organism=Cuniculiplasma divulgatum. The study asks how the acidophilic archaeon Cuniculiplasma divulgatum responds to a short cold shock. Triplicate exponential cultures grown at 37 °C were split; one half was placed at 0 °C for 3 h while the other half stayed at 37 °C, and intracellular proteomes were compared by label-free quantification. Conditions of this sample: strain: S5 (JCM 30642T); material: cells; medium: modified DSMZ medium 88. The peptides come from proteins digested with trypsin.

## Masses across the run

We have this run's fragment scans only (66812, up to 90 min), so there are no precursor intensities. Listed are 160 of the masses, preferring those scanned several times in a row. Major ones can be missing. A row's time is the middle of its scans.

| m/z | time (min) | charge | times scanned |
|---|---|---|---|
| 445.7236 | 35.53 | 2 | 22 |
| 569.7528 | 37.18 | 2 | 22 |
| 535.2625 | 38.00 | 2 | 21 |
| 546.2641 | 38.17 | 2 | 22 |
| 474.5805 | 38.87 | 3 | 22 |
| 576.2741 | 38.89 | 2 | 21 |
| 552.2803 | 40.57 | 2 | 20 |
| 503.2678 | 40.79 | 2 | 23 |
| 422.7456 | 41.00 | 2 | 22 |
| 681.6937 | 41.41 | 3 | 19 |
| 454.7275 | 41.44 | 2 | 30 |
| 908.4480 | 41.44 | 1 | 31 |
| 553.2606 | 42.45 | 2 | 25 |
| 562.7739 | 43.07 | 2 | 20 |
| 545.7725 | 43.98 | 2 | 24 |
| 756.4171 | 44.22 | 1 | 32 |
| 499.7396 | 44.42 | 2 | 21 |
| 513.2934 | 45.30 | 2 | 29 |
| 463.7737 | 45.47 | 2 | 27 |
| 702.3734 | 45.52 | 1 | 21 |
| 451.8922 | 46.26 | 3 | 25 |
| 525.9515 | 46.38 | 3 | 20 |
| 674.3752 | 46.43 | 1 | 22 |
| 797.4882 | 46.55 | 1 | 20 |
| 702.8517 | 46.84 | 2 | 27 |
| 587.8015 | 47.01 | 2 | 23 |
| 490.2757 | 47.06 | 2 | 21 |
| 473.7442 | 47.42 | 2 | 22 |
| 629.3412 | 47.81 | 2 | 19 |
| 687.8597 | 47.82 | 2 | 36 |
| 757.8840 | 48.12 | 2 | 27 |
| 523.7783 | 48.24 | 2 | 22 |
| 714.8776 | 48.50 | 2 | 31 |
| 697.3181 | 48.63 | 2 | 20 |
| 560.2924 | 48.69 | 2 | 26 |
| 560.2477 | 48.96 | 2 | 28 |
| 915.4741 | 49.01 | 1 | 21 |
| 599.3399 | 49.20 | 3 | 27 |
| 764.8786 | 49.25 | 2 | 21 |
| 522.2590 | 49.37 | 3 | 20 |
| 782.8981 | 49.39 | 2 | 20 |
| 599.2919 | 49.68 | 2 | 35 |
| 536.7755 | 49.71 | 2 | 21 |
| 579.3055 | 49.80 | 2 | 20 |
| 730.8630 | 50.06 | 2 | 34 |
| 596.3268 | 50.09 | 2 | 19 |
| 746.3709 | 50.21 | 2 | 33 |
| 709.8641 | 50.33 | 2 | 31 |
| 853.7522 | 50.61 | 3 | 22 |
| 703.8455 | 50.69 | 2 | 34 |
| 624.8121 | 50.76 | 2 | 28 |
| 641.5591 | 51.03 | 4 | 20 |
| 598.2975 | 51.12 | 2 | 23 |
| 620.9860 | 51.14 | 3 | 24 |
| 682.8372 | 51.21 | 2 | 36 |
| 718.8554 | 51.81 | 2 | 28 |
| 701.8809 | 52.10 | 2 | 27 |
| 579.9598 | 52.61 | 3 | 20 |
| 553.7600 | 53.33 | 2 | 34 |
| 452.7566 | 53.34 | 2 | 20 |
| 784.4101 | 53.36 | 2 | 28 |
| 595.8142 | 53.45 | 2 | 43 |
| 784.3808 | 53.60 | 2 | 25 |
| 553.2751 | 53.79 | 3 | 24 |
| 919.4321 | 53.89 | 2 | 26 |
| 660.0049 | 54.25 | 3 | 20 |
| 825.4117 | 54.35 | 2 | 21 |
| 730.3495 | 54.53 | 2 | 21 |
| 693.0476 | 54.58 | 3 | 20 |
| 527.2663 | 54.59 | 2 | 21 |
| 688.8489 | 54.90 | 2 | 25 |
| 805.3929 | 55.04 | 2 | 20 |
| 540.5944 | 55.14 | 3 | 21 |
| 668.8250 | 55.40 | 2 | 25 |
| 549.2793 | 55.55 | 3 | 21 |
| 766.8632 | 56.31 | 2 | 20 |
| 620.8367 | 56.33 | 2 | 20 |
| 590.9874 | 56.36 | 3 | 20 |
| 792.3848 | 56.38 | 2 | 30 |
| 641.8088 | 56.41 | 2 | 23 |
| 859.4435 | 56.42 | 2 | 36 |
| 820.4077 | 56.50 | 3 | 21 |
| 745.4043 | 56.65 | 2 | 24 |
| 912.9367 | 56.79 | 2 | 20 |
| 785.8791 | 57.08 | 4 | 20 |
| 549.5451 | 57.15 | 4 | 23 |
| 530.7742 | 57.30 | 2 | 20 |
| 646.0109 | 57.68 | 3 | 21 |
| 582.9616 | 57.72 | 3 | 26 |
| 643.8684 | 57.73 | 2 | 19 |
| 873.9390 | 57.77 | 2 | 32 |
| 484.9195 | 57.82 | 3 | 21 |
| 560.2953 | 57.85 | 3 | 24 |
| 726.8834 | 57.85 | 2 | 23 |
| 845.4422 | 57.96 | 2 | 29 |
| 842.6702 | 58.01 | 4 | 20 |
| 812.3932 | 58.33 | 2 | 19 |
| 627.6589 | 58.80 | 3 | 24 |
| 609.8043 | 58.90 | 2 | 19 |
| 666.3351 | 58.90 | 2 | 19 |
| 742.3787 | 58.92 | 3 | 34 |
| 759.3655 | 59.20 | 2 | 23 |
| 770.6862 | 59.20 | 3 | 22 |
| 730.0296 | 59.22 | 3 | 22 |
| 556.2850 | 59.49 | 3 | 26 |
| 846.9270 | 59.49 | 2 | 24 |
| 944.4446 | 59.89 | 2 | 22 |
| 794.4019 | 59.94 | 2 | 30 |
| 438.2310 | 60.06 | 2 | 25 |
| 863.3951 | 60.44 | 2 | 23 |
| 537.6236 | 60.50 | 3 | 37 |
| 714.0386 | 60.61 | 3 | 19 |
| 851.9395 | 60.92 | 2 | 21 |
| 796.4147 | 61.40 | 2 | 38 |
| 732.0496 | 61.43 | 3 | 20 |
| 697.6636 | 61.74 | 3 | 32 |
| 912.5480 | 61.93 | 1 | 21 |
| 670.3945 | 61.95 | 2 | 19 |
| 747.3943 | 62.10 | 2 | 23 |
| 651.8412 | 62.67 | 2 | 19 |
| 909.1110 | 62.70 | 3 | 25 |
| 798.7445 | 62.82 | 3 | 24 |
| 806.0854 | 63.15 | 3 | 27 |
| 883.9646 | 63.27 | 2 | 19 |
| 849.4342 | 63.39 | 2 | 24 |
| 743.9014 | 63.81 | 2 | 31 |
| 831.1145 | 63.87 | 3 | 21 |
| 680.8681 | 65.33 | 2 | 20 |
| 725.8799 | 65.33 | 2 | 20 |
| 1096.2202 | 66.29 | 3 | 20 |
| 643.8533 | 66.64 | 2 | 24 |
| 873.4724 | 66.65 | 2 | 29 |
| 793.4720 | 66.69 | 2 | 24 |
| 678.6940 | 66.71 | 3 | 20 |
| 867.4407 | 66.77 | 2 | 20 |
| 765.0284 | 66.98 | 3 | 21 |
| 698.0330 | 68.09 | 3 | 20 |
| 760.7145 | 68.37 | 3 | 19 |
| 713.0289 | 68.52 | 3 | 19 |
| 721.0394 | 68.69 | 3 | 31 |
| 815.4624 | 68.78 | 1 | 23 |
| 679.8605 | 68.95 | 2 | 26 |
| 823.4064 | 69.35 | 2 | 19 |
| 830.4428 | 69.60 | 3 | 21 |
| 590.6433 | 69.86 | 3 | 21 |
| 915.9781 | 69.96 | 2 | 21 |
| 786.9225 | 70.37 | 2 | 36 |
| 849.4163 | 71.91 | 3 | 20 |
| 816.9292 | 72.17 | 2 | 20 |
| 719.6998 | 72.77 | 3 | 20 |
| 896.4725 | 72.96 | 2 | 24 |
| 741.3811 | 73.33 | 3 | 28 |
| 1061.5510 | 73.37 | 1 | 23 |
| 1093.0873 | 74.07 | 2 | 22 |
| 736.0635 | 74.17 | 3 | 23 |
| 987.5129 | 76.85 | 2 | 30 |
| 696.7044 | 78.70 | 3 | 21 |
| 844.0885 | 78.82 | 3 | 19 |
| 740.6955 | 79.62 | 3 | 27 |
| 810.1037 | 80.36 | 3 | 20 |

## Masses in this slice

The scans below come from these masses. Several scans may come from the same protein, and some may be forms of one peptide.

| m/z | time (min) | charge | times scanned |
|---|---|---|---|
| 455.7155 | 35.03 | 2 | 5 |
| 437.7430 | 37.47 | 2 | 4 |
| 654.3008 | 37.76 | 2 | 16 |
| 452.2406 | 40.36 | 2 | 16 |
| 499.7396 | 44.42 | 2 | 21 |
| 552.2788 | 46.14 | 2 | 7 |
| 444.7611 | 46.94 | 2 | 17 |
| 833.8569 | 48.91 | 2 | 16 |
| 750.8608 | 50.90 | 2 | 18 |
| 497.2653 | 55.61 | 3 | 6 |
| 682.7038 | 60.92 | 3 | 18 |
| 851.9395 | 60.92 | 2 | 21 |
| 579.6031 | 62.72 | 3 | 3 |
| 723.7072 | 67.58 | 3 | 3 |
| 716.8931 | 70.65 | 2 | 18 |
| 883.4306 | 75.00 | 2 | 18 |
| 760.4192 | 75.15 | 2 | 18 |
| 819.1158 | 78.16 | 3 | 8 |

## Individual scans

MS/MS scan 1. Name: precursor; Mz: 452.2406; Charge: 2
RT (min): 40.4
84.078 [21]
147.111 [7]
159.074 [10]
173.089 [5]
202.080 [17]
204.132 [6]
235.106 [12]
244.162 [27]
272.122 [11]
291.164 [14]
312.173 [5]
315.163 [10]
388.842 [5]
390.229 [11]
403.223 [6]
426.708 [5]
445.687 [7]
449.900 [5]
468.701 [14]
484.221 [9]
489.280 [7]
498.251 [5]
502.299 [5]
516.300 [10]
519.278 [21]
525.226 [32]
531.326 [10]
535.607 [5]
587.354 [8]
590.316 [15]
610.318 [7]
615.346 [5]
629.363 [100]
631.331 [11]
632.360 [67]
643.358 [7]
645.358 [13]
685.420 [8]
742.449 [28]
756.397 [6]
ID: DGVLEVSGK - 0.99
Protein: Large ribosomal subunit protein uL6 (rpl6, A0A1N5VXC9)
Annotated peaks: y1 = 147.111 | y2 = 204.132 | b3 = 272.122 | y3 = 291.164 | y4 = 390.229 | y5 = 519.278 | y6-NH3 = 615.346 | y6 = 632.360

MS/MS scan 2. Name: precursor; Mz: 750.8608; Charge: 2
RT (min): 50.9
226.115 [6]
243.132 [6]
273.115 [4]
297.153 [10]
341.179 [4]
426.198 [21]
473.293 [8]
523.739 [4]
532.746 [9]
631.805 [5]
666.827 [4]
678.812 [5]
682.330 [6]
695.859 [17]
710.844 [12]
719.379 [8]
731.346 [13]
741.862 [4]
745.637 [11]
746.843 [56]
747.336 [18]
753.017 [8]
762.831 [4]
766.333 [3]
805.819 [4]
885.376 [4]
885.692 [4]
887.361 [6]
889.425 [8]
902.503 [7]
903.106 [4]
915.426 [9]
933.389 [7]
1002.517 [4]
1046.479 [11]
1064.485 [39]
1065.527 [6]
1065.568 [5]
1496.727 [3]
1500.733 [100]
ID: TGNYYSGVNAVIDK - 0.60
Protein: Carbamate kinase (CPM_1714, A0A1N5WDG9), if the peptide is right
Annotated peaks: b3 = 273.115 | precursor-H2O^2 = 741.862 | y9 = 902.503 | y10 = 1065.568 | precursor = 1500.733

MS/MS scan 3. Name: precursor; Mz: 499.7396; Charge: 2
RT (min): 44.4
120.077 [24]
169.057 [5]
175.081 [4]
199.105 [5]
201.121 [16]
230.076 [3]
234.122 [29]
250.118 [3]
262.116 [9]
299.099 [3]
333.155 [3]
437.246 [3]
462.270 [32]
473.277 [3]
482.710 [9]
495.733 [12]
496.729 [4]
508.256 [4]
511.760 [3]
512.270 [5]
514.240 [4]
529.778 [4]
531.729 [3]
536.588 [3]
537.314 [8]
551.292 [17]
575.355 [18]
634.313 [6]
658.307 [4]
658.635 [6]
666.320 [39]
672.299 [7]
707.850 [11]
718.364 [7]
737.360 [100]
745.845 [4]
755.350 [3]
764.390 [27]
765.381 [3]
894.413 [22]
ID: NFADNYVR - 0.99
Protein: Large ribosomal subunit protein uL6 (rpl6, A0A1N5VXC9)
Annotated peaks: int DN = 230.076 | a2 = 234.122 | b2 = 262.116 | b3 = 333.155 | y3 = 437.246 | y4 = 551.292 | y5 = 666.320 | y6 = 737.360

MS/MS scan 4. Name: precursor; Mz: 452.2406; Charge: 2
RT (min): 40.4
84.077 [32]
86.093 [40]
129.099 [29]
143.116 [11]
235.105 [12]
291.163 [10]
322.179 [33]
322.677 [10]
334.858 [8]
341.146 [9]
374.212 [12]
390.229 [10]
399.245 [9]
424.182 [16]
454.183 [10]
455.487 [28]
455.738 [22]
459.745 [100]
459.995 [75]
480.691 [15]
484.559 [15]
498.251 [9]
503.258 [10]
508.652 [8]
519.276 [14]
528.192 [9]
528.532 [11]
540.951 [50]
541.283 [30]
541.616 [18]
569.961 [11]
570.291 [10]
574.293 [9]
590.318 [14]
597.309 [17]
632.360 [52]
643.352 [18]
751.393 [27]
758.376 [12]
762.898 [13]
The same precursor as scan 1 and at about the same time. Shared peaks include scan 1's y3, y4, y5 and y6.
ID: DGVLEVSGK - 0.90
Protein: Large ribosomal subunit protein uL6 (rpl6, A0A1N5VXC9)
Annotated peaks: y3 = 291.163 | y4 = 390.229 | y5 = 519.276 | y6 = 632.360

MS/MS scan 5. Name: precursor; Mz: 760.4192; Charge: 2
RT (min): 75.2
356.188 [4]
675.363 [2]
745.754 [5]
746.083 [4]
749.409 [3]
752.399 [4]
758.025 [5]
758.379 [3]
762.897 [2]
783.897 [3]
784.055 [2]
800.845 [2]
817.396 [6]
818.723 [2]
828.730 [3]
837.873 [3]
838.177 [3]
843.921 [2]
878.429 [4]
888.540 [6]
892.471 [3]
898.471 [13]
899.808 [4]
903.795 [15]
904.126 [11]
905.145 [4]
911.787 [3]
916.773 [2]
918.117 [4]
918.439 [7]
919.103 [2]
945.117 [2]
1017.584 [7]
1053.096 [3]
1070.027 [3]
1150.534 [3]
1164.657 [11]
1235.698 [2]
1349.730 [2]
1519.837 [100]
ID: AVNAFESLTDIIVK - 0.90
Protein: Carbamate kinase (CPM_1714, A0A1N5WDG9)
Annotated peaks: b4 = 356.188 | y12^2 = 675.363 | y8 = 888.540 | y9 = 1017.584 | y10 = 1164.657 | y11 = 1235.698 | y12 = 1349.730 | precursor = 1519.837

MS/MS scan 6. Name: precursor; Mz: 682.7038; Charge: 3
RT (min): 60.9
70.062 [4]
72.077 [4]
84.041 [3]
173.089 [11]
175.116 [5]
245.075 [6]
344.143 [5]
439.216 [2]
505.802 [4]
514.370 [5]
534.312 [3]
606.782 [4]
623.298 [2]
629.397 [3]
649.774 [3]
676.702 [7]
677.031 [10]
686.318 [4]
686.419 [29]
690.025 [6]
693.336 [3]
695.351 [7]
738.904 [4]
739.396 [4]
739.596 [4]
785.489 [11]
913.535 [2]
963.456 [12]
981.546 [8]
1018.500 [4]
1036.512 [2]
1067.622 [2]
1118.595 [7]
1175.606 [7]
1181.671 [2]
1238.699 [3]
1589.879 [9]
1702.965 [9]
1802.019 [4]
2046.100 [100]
ID: EDVIITHGNGPQVGDLILR - 0.99
Protein: Carbamate kinase (CPM_1714, A0A1N5WDG9)
Annotated peaks: y1 = 175.116 | b2 = 245.075 | b3 = 344.143 | b4-H2O = 439.216 | y9^2 = 505.802 | y4 = 514.370 | y10^2 = 534.312 | y5 = 629.397 | precursor-H2O^3 = 676.702 | precursor-NH3^3 = 677.031 | y6 = 686.419 | y14^2 = 738.904 | y7 = 785.489 | y8 = 913.535 | b10-H2O = 1018.500 | b10 = 1036.512 | y10 = 1067.622 | y11 = 1181.671 | y12 = 1238.699 | y15 = 1589.879 | y16 = 1702.965 | y17 = 1802.019 | precursor = 2046.100

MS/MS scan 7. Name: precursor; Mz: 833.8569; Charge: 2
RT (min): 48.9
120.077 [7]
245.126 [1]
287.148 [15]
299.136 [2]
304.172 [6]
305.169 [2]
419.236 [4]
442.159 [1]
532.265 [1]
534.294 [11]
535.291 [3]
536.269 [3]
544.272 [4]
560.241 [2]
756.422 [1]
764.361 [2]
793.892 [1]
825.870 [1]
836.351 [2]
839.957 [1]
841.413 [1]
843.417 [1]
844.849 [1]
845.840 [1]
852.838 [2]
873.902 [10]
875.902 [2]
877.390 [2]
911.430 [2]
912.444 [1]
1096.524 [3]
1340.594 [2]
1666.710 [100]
ID: YYDEGQFSTGSMGPK - 0.90
Protein: Carbamate kinase (CPM_1714, A0A1N5WDG9)
Annotated peaks: a2 = 299.136 | b3 = 442.159 | y8 = 764.361 | y9 = 911.430 | y11 = 1096.524 | y13 = 1340.594 | precursor = 1666.710

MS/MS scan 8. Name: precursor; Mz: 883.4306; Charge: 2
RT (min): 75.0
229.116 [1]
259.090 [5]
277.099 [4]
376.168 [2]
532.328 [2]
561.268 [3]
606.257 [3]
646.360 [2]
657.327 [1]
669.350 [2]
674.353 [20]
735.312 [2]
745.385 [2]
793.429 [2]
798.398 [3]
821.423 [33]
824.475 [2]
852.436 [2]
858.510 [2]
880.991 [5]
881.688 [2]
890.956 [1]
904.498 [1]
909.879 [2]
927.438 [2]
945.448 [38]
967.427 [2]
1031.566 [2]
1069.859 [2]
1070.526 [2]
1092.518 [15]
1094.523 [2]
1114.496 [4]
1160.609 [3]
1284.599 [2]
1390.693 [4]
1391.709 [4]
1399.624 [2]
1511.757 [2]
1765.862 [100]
ID: IFQDGIFPIETEVEE - 0.99
Protein: Large ribosomal subunit protein uL6 (rpl6, A0A1N5VXC9)
Annotated peaks: y2-H2O = 259.090 | y2 = 277.099 | y3 = 376.168 | b5 = 561.268 | y5 = 606.257 | a6 = 646.360 | b6-NH3 = 657.327 | int PIETEV = 669.350 | b6 = 674.353 | y6 = 735.312 | a7 = 793.429 | b7 = 821.423 | y8-H2O = 927.438 | y8 = 945.448 | b9 = 1031.566 | y9 = 1092.518 | b10 = 1160.609 | b12 = 1390.693 | precursor = 1765.862

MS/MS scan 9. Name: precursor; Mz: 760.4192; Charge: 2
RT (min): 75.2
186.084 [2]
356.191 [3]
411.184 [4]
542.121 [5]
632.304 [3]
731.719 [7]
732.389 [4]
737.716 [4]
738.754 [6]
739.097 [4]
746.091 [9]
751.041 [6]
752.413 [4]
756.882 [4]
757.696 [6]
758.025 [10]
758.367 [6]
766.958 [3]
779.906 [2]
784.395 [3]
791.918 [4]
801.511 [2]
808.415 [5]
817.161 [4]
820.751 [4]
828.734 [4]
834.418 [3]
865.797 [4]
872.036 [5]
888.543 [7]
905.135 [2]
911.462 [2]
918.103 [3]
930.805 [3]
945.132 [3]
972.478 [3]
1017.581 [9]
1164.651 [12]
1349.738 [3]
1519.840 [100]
Same precursor as scan 5 and at about the same time. The peaks in common include that scan's b4, y8, y9, y10 and y12.
ID: AVNAFESLTDIIVK - 0.90
Protein: Carbamate kinase (CPM_1714, A0A1N5WDG9)
Annotated peaks: b4 = 356.191 | b6 = 632.304 | y7 = 801.511 | y8 = 888.543 | y9 = 1017.581 | y10 = 1164.651 | y12 = 1349.738 | precursor = 1519.840

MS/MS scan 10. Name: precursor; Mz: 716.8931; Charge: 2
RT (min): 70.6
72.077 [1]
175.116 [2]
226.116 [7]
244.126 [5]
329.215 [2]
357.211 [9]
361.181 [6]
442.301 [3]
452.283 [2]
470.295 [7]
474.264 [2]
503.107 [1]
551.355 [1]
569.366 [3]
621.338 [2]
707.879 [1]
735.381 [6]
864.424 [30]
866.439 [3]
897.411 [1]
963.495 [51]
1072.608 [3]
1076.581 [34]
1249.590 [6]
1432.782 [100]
ID: GSVLLVENFLGER - 0.99
Protein: Large ribosomal subunit protein uL6 (rpl6, A0A1N5VXC9)
Annotated peaks: y1 = 175.116 | b3-H2O = 226.116 | b3 = 244.126 | b4 = 357.211 | y3 = 361.181 | a5 = 442.301 | b5-H2O = 452.283 | b5 = 470.295 | y4 = 474.264 | b6-H2O = 551.355 | b6 = 569.366 | y5 = 621.338 | precursor-H2O^2 = 707.879 | y6 = 735.381 | y7 = 864.424 | y8 = 963.495 | b10 = 1072.608 | y9 = 1076.581 | precursor = 1432.782

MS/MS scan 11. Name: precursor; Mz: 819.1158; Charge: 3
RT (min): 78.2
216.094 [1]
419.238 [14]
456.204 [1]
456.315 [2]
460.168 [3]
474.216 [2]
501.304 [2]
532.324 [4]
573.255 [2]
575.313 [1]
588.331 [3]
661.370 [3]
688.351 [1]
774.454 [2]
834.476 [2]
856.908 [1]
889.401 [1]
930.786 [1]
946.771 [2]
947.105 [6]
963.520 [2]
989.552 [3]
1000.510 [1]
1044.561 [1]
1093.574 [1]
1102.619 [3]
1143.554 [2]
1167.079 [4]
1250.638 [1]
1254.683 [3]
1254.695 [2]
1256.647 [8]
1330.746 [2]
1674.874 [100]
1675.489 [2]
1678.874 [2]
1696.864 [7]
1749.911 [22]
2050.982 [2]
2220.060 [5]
ID: NAILSSLNAGFLPIC(+57.02)TGGGGVPVIK - 0.60
Protein: Carbamate kinase (CPM_1714, A0A1N5WDG9), if the peptide is right
Annotated peaks: y4 = 456.315 | y11 = 1044.561 | y13 = 1254.683

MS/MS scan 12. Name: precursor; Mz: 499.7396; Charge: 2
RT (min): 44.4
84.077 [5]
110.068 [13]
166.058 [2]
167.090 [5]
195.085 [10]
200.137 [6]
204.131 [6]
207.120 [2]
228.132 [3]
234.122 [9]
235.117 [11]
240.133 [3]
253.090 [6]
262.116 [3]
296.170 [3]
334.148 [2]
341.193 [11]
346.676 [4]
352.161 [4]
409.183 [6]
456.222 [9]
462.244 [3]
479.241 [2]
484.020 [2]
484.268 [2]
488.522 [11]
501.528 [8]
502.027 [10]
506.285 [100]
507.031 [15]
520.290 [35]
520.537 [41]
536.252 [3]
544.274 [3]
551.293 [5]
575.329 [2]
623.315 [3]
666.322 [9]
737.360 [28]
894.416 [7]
Same precursor as scan 3 and at about the same time. Recurring here: that scan's b2, y4, y5 and y6.
ID: NFADNYVR - 0.90
Protein: Large ribosomal subunit protein uL6 (rpl6, A0A1N5VXC9)
Annotated peaks: a2 = 234.122 | b2 = 262.116 | y4 = 551.293 | y5 = 666.322 | y6 = 737.360

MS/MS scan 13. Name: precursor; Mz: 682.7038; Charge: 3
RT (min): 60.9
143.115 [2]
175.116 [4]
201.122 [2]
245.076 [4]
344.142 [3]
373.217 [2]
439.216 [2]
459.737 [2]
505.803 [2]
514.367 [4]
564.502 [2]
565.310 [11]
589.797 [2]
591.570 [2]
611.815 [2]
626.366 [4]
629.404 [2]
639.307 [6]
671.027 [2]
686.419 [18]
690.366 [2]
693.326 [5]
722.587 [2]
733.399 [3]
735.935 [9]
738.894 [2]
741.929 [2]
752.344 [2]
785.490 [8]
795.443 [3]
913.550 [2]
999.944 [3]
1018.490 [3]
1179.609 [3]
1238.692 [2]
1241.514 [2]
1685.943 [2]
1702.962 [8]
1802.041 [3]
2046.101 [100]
The same precursor as scan 6 and at about the same time. The peaks in common include that scan's y6, y7, y8, y9^2, y12, y14^2, y16 and y17.
ID: EDVIITHGNGPQVGDLILR - 0.99
Protein: Carbamate kinase (CPM_1714, A0A1N5WDG9)
Annotated peaks: y1 = 175.116 | b2 = 245.076 | b3 = 344.142 | b4-H2O = 439.216 | y9^2 = 505.803 | y4 = 514.367 | y5 = 629.404 | y6 = 686.419 | y14^2 = 738.894 | y7 = 785.490 | y15^2 = 795.443 | y8 = 913.550 | b10-H2O = 1018.490 | y12 = 1238.692 | y16-NH3 = 1685.943 | y16 = 1702.962 | y17 = 1802.041 | precursor = 2046.101

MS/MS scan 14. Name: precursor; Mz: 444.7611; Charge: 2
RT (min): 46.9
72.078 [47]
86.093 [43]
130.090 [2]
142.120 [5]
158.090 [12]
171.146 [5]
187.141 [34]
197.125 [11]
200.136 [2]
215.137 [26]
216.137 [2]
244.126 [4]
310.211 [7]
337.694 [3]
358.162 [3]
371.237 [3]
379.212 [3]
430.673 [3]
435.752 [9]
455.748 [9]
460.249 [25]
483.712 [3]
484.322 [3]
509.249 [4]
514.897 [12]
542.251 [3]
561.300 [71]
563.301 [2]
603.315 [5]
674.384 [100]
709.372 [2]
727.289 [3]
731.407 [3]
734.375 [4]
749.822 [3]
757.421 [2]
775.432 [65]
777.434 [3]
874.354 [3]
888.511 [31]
ID: ITLTGIDR - 0.80
Protein: Large ribosomal subunit protein uL6 (rpl6, A0A1N5VXC9), if the peptide is right
Annotated peaks: L/I immonium = 86.093 | y1-NH3 = 158.090 | a2 = 187.141 | b2-H2O = 197.125 | b2 = 215.137 | b3-H2O = 310.211 | y6^2 = 337.694 | y7-H2O^2 = 379.212 | precursor-H2O^2 = 435.752 | y4 = 460.249 | y5 = 561.300 | y6 = 674.384 | y7-H2O = 757.421 | y7 = 775.432 | precursor = 888.511

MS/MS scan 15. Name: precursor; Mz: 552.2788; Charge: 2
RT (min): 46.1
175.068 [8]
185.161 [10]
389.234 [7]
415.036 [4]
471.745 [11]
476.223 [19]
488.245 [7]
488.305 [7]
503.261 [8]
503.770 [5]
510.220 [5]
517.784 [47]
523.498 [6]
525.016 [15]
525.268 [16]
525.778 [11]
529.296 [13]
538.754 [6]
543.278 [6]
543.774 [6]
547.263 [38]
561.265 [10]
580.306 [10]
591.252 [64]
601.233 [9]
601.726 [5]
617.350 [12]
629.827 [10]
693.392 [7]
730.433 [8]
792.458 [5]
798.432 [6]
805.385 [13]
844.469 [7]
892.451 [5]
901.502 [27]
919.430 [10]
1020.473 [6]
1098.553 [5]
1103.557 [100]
ID: DSGNLEVLEK - 0.99
Protein: DUF1641 domain-containing protein (CPM_1393, A0A1N5VKH8)
Annotated peaks: a2 = 175.068 | y3 = 389.234 | y4 = 488.305 | precursor-H2O^2 = 543.278 | precursor-NH3^2 = 543.774 | y5 = 617.350 | y6 = 730.433 | y7 = 844.469 | y8 = 901.502 | precursor = 1103.557

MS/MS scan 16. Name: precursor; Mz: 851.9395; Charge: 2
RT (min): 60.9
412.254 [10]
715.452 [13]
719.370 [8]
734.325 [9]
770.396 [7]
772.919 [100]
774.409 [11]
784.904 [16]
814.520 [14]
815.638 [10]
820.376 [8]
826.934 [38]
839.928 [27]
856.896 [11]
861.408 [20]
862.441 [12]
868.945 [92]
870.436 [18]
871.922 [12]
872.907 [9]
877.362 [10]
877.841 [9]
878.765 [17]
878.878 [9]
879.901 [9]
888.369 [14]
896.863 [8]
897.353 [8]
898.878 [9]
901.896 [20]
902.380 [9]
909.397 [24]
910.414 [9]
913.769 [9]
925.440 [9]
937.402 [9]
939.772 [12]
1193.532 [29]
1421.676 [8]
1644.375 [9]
ID: IVIALGGNALMESGDSR - 0.60
Protein: Carbamate kinase (CPM_1714, A0A1N5WDG9), if the peptide is right
Annotated peaks: y8-NH3 = 877.362 | y12 = 1193.532

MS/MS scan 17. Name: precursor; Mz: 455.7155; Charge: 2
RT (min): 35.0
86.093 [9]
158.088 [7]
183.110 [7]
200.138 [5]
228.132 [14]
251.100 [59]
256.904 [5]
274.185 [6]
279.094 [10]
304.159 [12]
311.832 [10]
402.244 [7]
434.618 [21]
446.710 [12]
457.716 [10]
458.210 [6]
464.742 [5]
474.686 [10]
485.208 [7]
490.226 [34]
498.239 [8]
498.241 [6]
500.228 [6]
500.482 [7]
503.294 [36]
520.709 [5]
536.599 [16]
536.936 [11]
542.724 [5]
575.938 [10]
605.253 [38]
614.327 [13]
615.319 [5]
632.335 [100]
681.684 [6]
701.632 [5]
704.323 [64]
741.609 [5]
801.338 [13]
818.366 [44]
ID: DYETQVR - 0.95
Protein: Carbamate kinase (CPM_1714, A0A1N5WDG9)
Annotated peaks: a2 = 251.100 | y2 = 274.185 | b2 = 279.094 | y3 = 402.244 | precursor-H2O^2 = 446.710 | y4 = 503.294 | y5-H2O = 614.327 | y5-NH3 = 615.319 | y5 = 632.335

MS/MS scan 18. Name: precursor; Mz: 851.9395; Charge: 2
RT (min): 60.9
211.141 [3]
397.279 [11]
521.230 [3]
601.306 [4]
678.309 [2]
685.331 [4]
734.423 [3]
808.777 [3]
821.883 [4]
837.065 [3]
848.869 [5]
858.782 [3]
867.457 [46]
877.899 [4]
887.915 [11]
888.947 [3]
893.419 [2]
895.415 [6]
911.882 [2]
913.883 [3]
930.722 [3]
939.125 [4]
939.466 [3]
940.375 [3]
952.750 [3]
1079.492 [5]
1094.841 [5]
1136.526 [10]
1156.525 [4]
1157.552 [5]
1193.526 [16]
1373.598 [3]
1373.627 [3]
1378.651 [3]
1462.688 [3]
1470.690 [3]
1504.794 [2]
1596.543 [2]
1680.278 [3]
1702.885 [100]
ID: IVIALGGNALMESGDSR - 0.90
Protein: Carbamate kinase (CPM_1714, A0A1N5WDG9)
Annotated peaks: b4 = 397.279 | y5 = 521.230 | y10 = 1079.492 | y12 = 1193.526 | precursor = 1702.885

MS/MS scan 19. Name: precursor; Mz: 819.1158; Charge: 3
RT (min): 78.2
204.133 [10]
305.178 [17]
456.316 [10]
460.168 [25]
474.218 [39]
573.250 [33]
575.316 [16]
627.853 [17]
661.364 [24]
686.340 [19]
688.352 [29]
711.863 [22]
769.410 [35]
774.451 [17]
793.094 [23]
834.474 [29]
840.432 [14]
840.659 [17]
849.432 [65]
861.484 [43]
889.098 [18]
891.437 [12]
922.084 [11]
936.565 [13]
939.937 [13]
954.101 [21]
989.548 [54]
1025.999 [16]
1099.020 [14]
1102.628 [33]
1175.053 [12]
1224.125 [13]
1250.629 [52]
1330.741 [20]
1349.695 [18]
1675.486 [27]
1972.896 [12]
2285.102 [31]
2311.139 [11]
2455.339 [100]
ID: NAILSSLNAGFLPIC(+57.02)TGGGGVPVIK - 0.60
Protein: Carbamate kinase (CPM_1714, A0A1N5WDG9), if the peptide is right
Annotated peaks: y4 = 456.316 | y13^2 = 627.853 | precursor = 2455.339

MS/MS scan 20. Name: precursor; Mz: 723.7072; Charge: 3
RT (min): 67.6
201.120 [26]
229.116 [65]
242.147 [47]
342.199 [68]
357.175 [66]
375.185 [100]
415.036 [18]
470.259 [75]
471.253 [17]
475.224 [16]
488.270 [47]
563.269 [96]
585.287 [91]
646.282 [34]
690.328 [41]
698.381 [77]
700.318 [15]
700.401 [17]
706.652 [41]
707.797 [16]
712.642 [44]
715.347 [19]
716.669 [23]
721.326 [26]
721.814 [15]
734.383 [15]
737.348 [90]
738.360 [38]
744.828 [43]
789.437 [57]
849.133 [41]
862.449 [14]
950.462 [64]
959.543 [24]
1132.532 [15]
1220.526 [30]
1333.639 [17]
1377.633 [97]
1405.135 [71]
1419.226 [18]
ID: no confident match

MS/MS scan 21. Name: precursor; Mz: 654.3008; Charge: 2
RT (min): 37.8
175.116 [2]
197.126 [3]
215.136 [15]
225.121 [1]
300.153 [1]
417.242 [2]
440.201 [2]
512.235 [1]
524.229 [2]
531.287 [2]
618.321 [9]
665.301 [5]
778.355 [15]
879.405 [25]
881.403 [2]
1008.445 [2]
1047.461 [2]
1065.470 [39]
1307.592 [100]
ID: EIGETC(+57.02)SNIER - 0.99
Protein: Large ribosomal subunit protein uL6 (rpl6, A0A1N5VXC9)
Annotated peaks: y1 = 175.116 | a2 = 215.136 | b2-H2O = 225.121 | b3 = 300.153 | y3 = 417.242 | y7^2 = 440.201 | b5-H2O = 512.235 | y9-H2O^2 = 524.229 | y4 = 531.287 | y5 = 618.321 | y6 = 778.355 | y7 = 879.405 | y8 = 1008.445 | y9-H2O = 1047.461 | y9 = 1065.470 | precursor = 1307.592

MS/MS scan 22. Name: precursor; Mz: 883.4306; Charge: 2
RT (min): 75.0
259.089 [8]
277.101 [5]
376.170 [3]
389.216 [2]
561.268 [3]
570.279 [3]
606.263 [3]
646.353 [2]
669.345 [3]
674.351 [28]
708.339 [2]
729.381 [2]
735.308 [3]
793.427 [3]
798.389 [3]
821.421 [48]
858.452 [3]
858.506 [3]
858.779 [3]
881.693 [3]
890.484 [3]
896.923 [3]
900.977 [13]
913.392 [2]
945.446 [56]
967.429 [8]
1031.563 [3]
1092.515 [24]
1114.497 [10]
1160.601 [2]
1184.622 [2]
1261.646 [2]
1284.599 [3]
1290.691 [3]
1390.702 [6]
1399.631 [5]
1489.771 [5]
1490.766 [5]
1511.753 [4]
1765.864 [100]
Same precursor as scan 8 and at about the same time. Shared peaks include that scan's b10, b12, y2, y3, y5, y6, y8 and y9.
ID: IFQDGIFPIETEVEE - 0.99
Protein: Large ribosomal subunit protein uL6 (rpl6, A0A1N5VXC9)
Annotated peaks: y2-H2O = 259.089 | y2 = 277.101 | y3 = 376.170 | b3 = 389.216 | b5 = 561.268 | int PIETE = 570.279 | y5 = 606.263 | a6 = 646.353 | int PIETEV = 669.345 | b6 = 674.351 | y6 = 735.308 | a7 = 793.427 | b7 = 821.421 | y8 = 945.446 | b9 = 1031.563 | y9 = 1092.515 | b10 = 1160.601 | b11 = 1261.646 | b12 = 1390.702 | b13 = 1489.771 | b13 13C = 1490.766 | precursor = 1765.864

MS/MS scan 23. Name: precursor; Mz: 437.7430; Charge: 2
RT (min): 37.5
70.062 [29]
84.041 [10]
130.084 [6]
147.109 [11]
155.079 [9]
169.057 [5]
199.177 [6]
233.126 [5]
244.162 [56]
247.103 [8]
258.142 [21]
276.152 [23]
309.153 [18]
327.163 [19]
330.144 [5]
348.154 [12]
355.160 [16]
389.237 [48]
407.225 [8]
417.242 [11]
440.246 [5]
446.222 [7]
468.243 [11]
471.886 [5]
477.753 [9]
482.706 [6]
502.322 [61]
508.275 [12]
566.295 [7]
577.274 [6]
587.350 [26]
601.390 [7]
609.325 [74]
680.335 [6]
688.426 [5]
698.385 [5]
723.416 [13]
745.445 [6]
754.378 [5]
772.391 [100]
ID: EGSVIIEK - 0.90
Protein: Large ribosomal subunit protein uL6 (rpl6, A0A1N5VXC9)
Annotated peaks: y2-H2O = 258.142 | y2 = 276.152 | b4-H2O = 355.160 | y3 = 389.237 | b5-H2O = 468.243 | y4 = 502.322 | y5 = 601.390 | y6 = 688.426 | y7 = 745.445

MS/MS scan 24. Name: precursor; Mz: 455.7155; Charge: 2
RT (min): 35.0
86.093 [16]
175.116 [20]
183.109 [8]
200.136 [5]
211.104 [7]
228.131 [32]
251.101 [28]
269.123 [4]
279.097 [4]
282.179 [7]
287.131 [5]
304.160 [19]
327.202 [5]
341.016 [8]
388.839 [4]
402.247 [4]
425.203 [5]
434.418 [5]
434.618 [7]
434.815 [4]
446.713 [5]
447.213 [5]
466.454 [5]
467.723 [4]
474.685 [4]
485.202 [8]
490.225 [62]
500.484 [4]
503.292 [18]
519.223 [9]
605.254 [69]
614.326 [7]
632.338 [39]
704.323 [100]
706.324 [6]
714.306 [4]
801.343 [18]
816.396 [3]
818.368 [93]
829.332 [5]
Same precursor as scan 17 and at about the same time. Recurring here: scan 17's b2, y3, y4 and y5.
ID: DYETQVR - 0.98
Protein: Carbamate kinase (CPM_1714, A0A1N5WDG9)
Annotated peaks: y1 = 175.116 | a2 = 251.101 | b2 = 279.097 | y3 = 402.247 | precursor-H2O^2 = 446.713 | precursor-NH3^2 = 447.213 | y4 = 503.292 | y5-H2O = 614.326 | y5 = 632.338

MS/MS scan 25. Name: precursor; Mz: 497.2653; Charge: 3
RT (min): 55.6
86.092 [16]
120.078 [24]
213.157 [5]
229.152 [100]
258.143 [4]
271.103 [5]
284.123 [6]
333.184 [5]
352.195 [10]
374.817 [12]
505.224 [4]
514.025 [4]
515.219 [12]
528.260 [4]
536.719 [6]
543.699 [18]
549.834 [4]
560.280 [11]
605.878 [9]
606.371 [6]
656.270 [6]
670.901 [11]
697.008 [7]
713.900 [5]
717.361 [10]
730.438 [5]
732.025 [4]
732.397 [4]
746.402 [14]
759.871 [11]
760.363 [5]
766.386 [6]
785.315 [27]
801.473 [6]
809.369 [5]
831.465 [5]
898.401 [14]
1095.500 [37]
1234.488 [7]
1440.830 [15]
ID: unassigned

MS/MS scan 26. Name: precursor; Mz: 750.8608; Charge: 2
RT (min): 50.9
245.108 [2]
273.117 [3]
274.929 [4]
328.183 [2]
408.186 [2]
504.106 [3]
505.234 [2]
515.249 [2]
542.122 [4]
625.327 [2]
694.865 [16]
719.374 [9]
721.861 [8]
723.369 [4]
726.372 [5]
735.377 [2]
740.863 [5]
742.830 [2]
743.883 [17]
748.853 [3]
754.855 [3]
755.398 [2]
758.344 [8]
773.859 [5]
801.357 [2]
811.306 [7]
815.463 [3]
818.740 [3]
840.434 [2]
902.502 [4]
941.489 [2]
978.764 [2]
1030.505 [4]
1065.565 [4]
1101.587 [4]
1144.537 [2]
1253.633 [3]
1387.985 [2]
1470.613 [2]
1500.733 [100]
ID: TGNYYSGVNAVIDK - 0.90
Protein: Carbamate kinase (CPM_1714, A0A1N5WDG9)
Annotated peaks: y2-NH3 = 245.108 | b3 = 273.117 | y8 = 815.463 | y9 = 902.502 | y10 = 1065.565 | precursor = 1500.733

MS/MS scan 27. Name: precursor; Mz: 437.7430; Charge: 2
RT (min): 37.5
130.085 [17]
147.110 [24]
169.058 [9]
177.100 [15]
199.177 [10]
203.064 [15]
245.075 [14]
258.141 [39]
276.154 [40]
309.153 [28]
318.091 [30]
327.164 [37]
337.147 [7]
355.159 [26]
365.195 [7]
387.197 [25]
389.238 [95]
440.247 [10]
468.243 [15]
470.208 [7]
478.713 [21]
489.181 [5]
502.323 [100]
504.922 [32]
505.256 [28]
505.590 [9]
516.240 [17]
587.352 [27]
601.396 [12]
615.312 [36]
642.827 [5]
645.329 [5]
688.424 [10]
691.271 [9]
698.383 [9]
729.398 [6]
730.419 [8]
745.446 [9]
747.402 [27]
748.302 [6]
Same precursor as scan 23 and at about the same time. Recurring here: scan 23's y2, y3, y4, y5, y6 and y7.
ID: EGSVIIEK - 0.90
Protein: Large ribosomal subunit protein uL6 (rpl6, A0A1N5VXC9)
Annotated peaks: y1-NH3 = 130.085 | y1 = 147.110 | b2-H2O = 169.058 | y2-H2O = 258.141 | y2 = 276.154 | b4-H2O = 355.159 | y3 = 389.238 | b5-H2O = 468.243 | y4 = 502.323 | y5 = 601.396 | y6 = 688.424 | y7 = 745.446

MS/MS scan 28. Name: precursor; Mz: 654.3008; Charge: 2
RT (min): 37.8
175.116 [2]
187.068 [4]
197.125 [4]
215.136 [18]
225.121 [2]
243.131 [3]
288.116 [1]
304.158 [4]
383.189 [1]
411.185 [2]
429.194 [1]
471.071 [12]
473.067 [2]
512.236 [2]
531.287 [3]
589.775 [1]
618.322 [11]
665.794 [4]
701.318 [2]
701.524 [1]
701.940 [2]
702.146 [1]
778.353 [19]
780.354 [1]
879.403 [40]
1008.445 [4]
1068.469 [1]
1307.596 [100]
The same precursor as scan 21 and at about the same time. Shared peaks include scan 21's y1, y4, y5, y6, y7 and y8.
ID: EIGETC(+57.02)SNIER - 0.99
Protein: Large ribosomal subunit protein uL6 (rpl6, A0A1N5VXC9)
Annotated peaks: y1 = 175.116 | a2 = 215.136 | b2-H2O = 225.121 | b2 = 243.131 | int GET = 288.116 | y2 = 304.158 | b4-H2O = 411.185 | b4 = 429.194 | b5-H2O = 512.236 | y4 = 531.287 | y10^2 = 589.775 | y5 = 618.322 | y6 = 778.353 | y7 = 879.403 | y8 = 1008.445

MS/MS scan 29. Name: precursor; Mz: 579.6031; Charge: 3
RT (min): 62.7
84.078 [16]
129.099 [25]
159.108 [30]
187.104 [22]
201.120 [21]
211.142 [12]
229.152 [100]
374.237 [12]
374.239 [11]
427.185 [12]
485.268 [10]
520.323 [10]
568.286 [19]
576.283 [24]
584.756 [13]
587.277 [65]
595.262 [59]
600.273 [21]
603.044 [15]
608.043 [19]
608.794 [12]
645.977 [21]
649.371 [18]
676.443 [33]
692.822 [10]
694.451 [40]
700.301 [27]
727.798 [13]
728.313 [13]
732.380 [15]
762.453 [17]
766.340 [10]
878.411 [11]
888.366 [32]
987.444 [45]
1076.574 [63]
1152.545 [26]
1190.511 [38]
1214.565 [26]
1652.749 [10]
ID: no reliable match

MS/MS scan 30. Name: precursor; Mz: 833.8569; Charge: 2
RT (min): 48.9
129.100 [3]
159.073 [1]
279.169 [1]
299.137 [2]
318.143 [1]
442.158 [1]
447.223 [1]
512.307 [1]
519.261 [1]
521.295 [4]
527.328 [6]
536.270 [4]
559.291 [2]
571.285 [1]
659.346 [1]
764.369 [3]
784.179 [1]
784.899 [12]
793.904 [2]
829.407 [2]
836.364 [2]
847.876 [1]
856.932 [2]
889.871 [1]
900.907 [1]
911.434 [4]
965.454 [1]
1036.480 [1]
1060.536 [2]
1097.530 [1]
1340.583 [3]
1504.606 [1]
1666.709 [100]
The same precursor as scan 7 and at about the same time. Recurring here: scan 7's b3, y8, y9 and y13.
ID: YYDEGQFSTGSMGPK - 0.90
Protein: Carbamate kinase (CPM_1714, A0A1N5WDG9)
Annotated peaks: a2 = 299.137 | b3 = 442.158 | y5 = 519.261 | y8 = 764.369 | y9 = 911.434 | y13 = 1340.583 | precursor = 1666.709

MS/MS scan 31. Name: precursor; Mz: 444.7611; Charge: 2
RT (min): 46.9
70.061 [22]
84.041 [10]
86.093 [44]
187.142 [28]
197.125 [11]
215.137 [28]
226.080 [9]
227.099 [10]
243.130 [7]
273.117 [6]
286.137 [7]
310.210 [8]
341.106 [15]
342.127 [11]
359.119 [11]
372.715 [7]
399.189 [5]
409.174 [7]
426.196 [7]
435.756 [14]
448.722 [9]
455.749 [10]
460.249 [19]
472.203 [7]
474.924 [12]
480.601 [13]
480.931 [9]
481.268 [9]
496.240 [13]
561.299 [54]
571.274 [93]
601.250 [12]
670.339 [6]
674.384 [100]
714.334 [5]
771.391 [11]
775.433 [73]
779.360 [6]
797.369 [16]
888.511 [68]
ID: ITLTGIDR - 0.85
Protein: Large ribosomal subunit protein uL6 (rpl6, A0A1N5VXC9)
Annotated peaks: a2 = 187.142 | b2-H2O = 197.125 | b2 = 215.137 | y2-NH3 = 273.117 | b3-H2O = 310.210 | precursor-H2O^2 = 435.756 | y4 = 460.249 | y5 = 561.299 | y6 = 674.384 | y7 = 775.433 | precursor = 888.511

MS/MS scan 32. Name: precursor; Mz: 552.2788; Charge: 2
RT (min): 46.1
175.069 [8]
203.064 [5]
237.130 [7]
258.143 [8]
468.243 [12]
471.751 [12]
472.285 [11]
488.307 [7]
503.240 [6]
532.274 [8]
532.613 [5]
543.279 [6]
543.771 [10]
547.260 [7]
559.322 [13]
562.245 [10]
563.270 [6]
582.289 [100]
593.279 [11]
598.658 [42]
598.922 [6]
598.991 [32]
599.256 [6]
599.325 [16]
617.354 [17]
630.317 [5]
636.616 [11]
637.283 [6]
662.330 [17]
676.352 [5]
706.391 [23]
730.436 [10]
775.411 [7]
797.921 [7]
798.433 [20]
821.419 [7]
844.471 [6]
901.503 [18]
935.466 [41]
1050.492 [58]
Same precursor as scan 15 and at about the same time. The peaks in common include scan 15's y4, y5, y6, y7 and y8.
ID: DSGNLEVLEK - 0.99
Protein: DUF1641 domain-containing protein (CPM_1393, A0A1N5VKH8)
Annotated peaks: a2 = 175.069 | b2 = 203.064 | y2-H2O = 258.143 | y4 = 488.307 | precursor-H2O^2 = 543.279 | precursor-NH3^2 = 543.771 | y5 = 617.354 | y6 = 730.436 | y7 = 844.471 | y8 = 901.503

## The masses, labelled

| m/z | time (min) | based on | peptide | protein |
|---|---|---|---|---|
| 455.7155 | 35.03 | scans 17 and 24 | DYETQVR | Carbamate kinase (A0A1N5WDG9) |
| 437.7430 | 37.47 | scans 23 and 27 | EGSVIIEK | rpl6 |
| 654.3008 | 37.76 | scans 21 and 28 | EIGETC(+57.02)SNIER | rpl6 |
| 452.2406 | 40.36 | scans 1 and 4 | DGVLEVSGK | rpl6 |
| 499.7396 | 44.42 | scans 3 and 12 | NFADNYVR | rpl6 |
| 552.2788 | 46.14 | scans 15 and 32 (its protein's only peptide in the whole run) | DSGNLEVLEK | DUF1641 domain-containing protein (A0A1N5VKH8) (rests on one peptide) |
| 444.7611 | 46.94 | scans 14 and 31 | ITLTGIDR | rpl6 |
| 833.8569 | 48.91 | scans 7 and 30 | YYDEGQFSTGSMGPK | Carbamate kinase (A0A1N5WDG9) |
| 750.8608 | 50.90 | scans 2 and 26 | TGNYYSGVNAVIDK | Carbamate kinase (A0A1N5WDG9) |
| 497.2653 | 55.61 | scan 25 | not assigned | - |
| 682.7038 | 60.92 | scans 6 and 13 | EDVIITHGNGPQVGDLILR | Carbamate kinase (A0A1N5WDG9) |
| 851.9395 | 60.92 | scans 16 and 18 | IVIALGGNALMESGDSR | Carbamate kinase (A0A1N5WDG9) |
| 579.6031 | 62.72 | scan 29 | not assigned | - |
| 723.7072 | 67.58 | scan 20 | not assigned | - |
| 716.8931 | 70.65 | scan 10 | GSVLLVENFLGER | rpl6 |
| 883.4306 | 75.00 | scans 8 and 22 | IFQDGIFPIETEVEE | rpl6 |
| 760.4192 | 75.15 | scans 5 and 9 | AVNAFESLTDIIVK | Carbamate kinase (A0A1N5WDG9) |
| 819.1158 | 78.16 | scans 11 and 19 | NAILSSLNAGFLPIC(+57.02)TGGGGVPVIK (uncertain) | Carbamate kinase (A0A1N5WDG9), if the peptide is right |

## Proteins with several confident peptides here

- Scans 1, 3, 4, 8, 10, 12, 21, 22, 23, 27, 28 and 31: 7 peptides of Large ribosomal subunit protein uL6 (rpl6, A0A1N5VXC9). These scans cover residues 22-30, 37-44, 49-56, 104-116, 136-143, 145-155 and 166-180 of its 180 residues. Scan 14 may belong here too.
- Scans 5, 6, 7, 9, 13, 17, 18, 24, 26 and 30: 6 peptides of Carbamate kinase (CPM_1714, A0A1N5WDG9). These scans cover residues 4-27, 29-61, 197-210 and 258-272 of its 309 residues. Scans 2, 11, 16 and 19 may belong here too.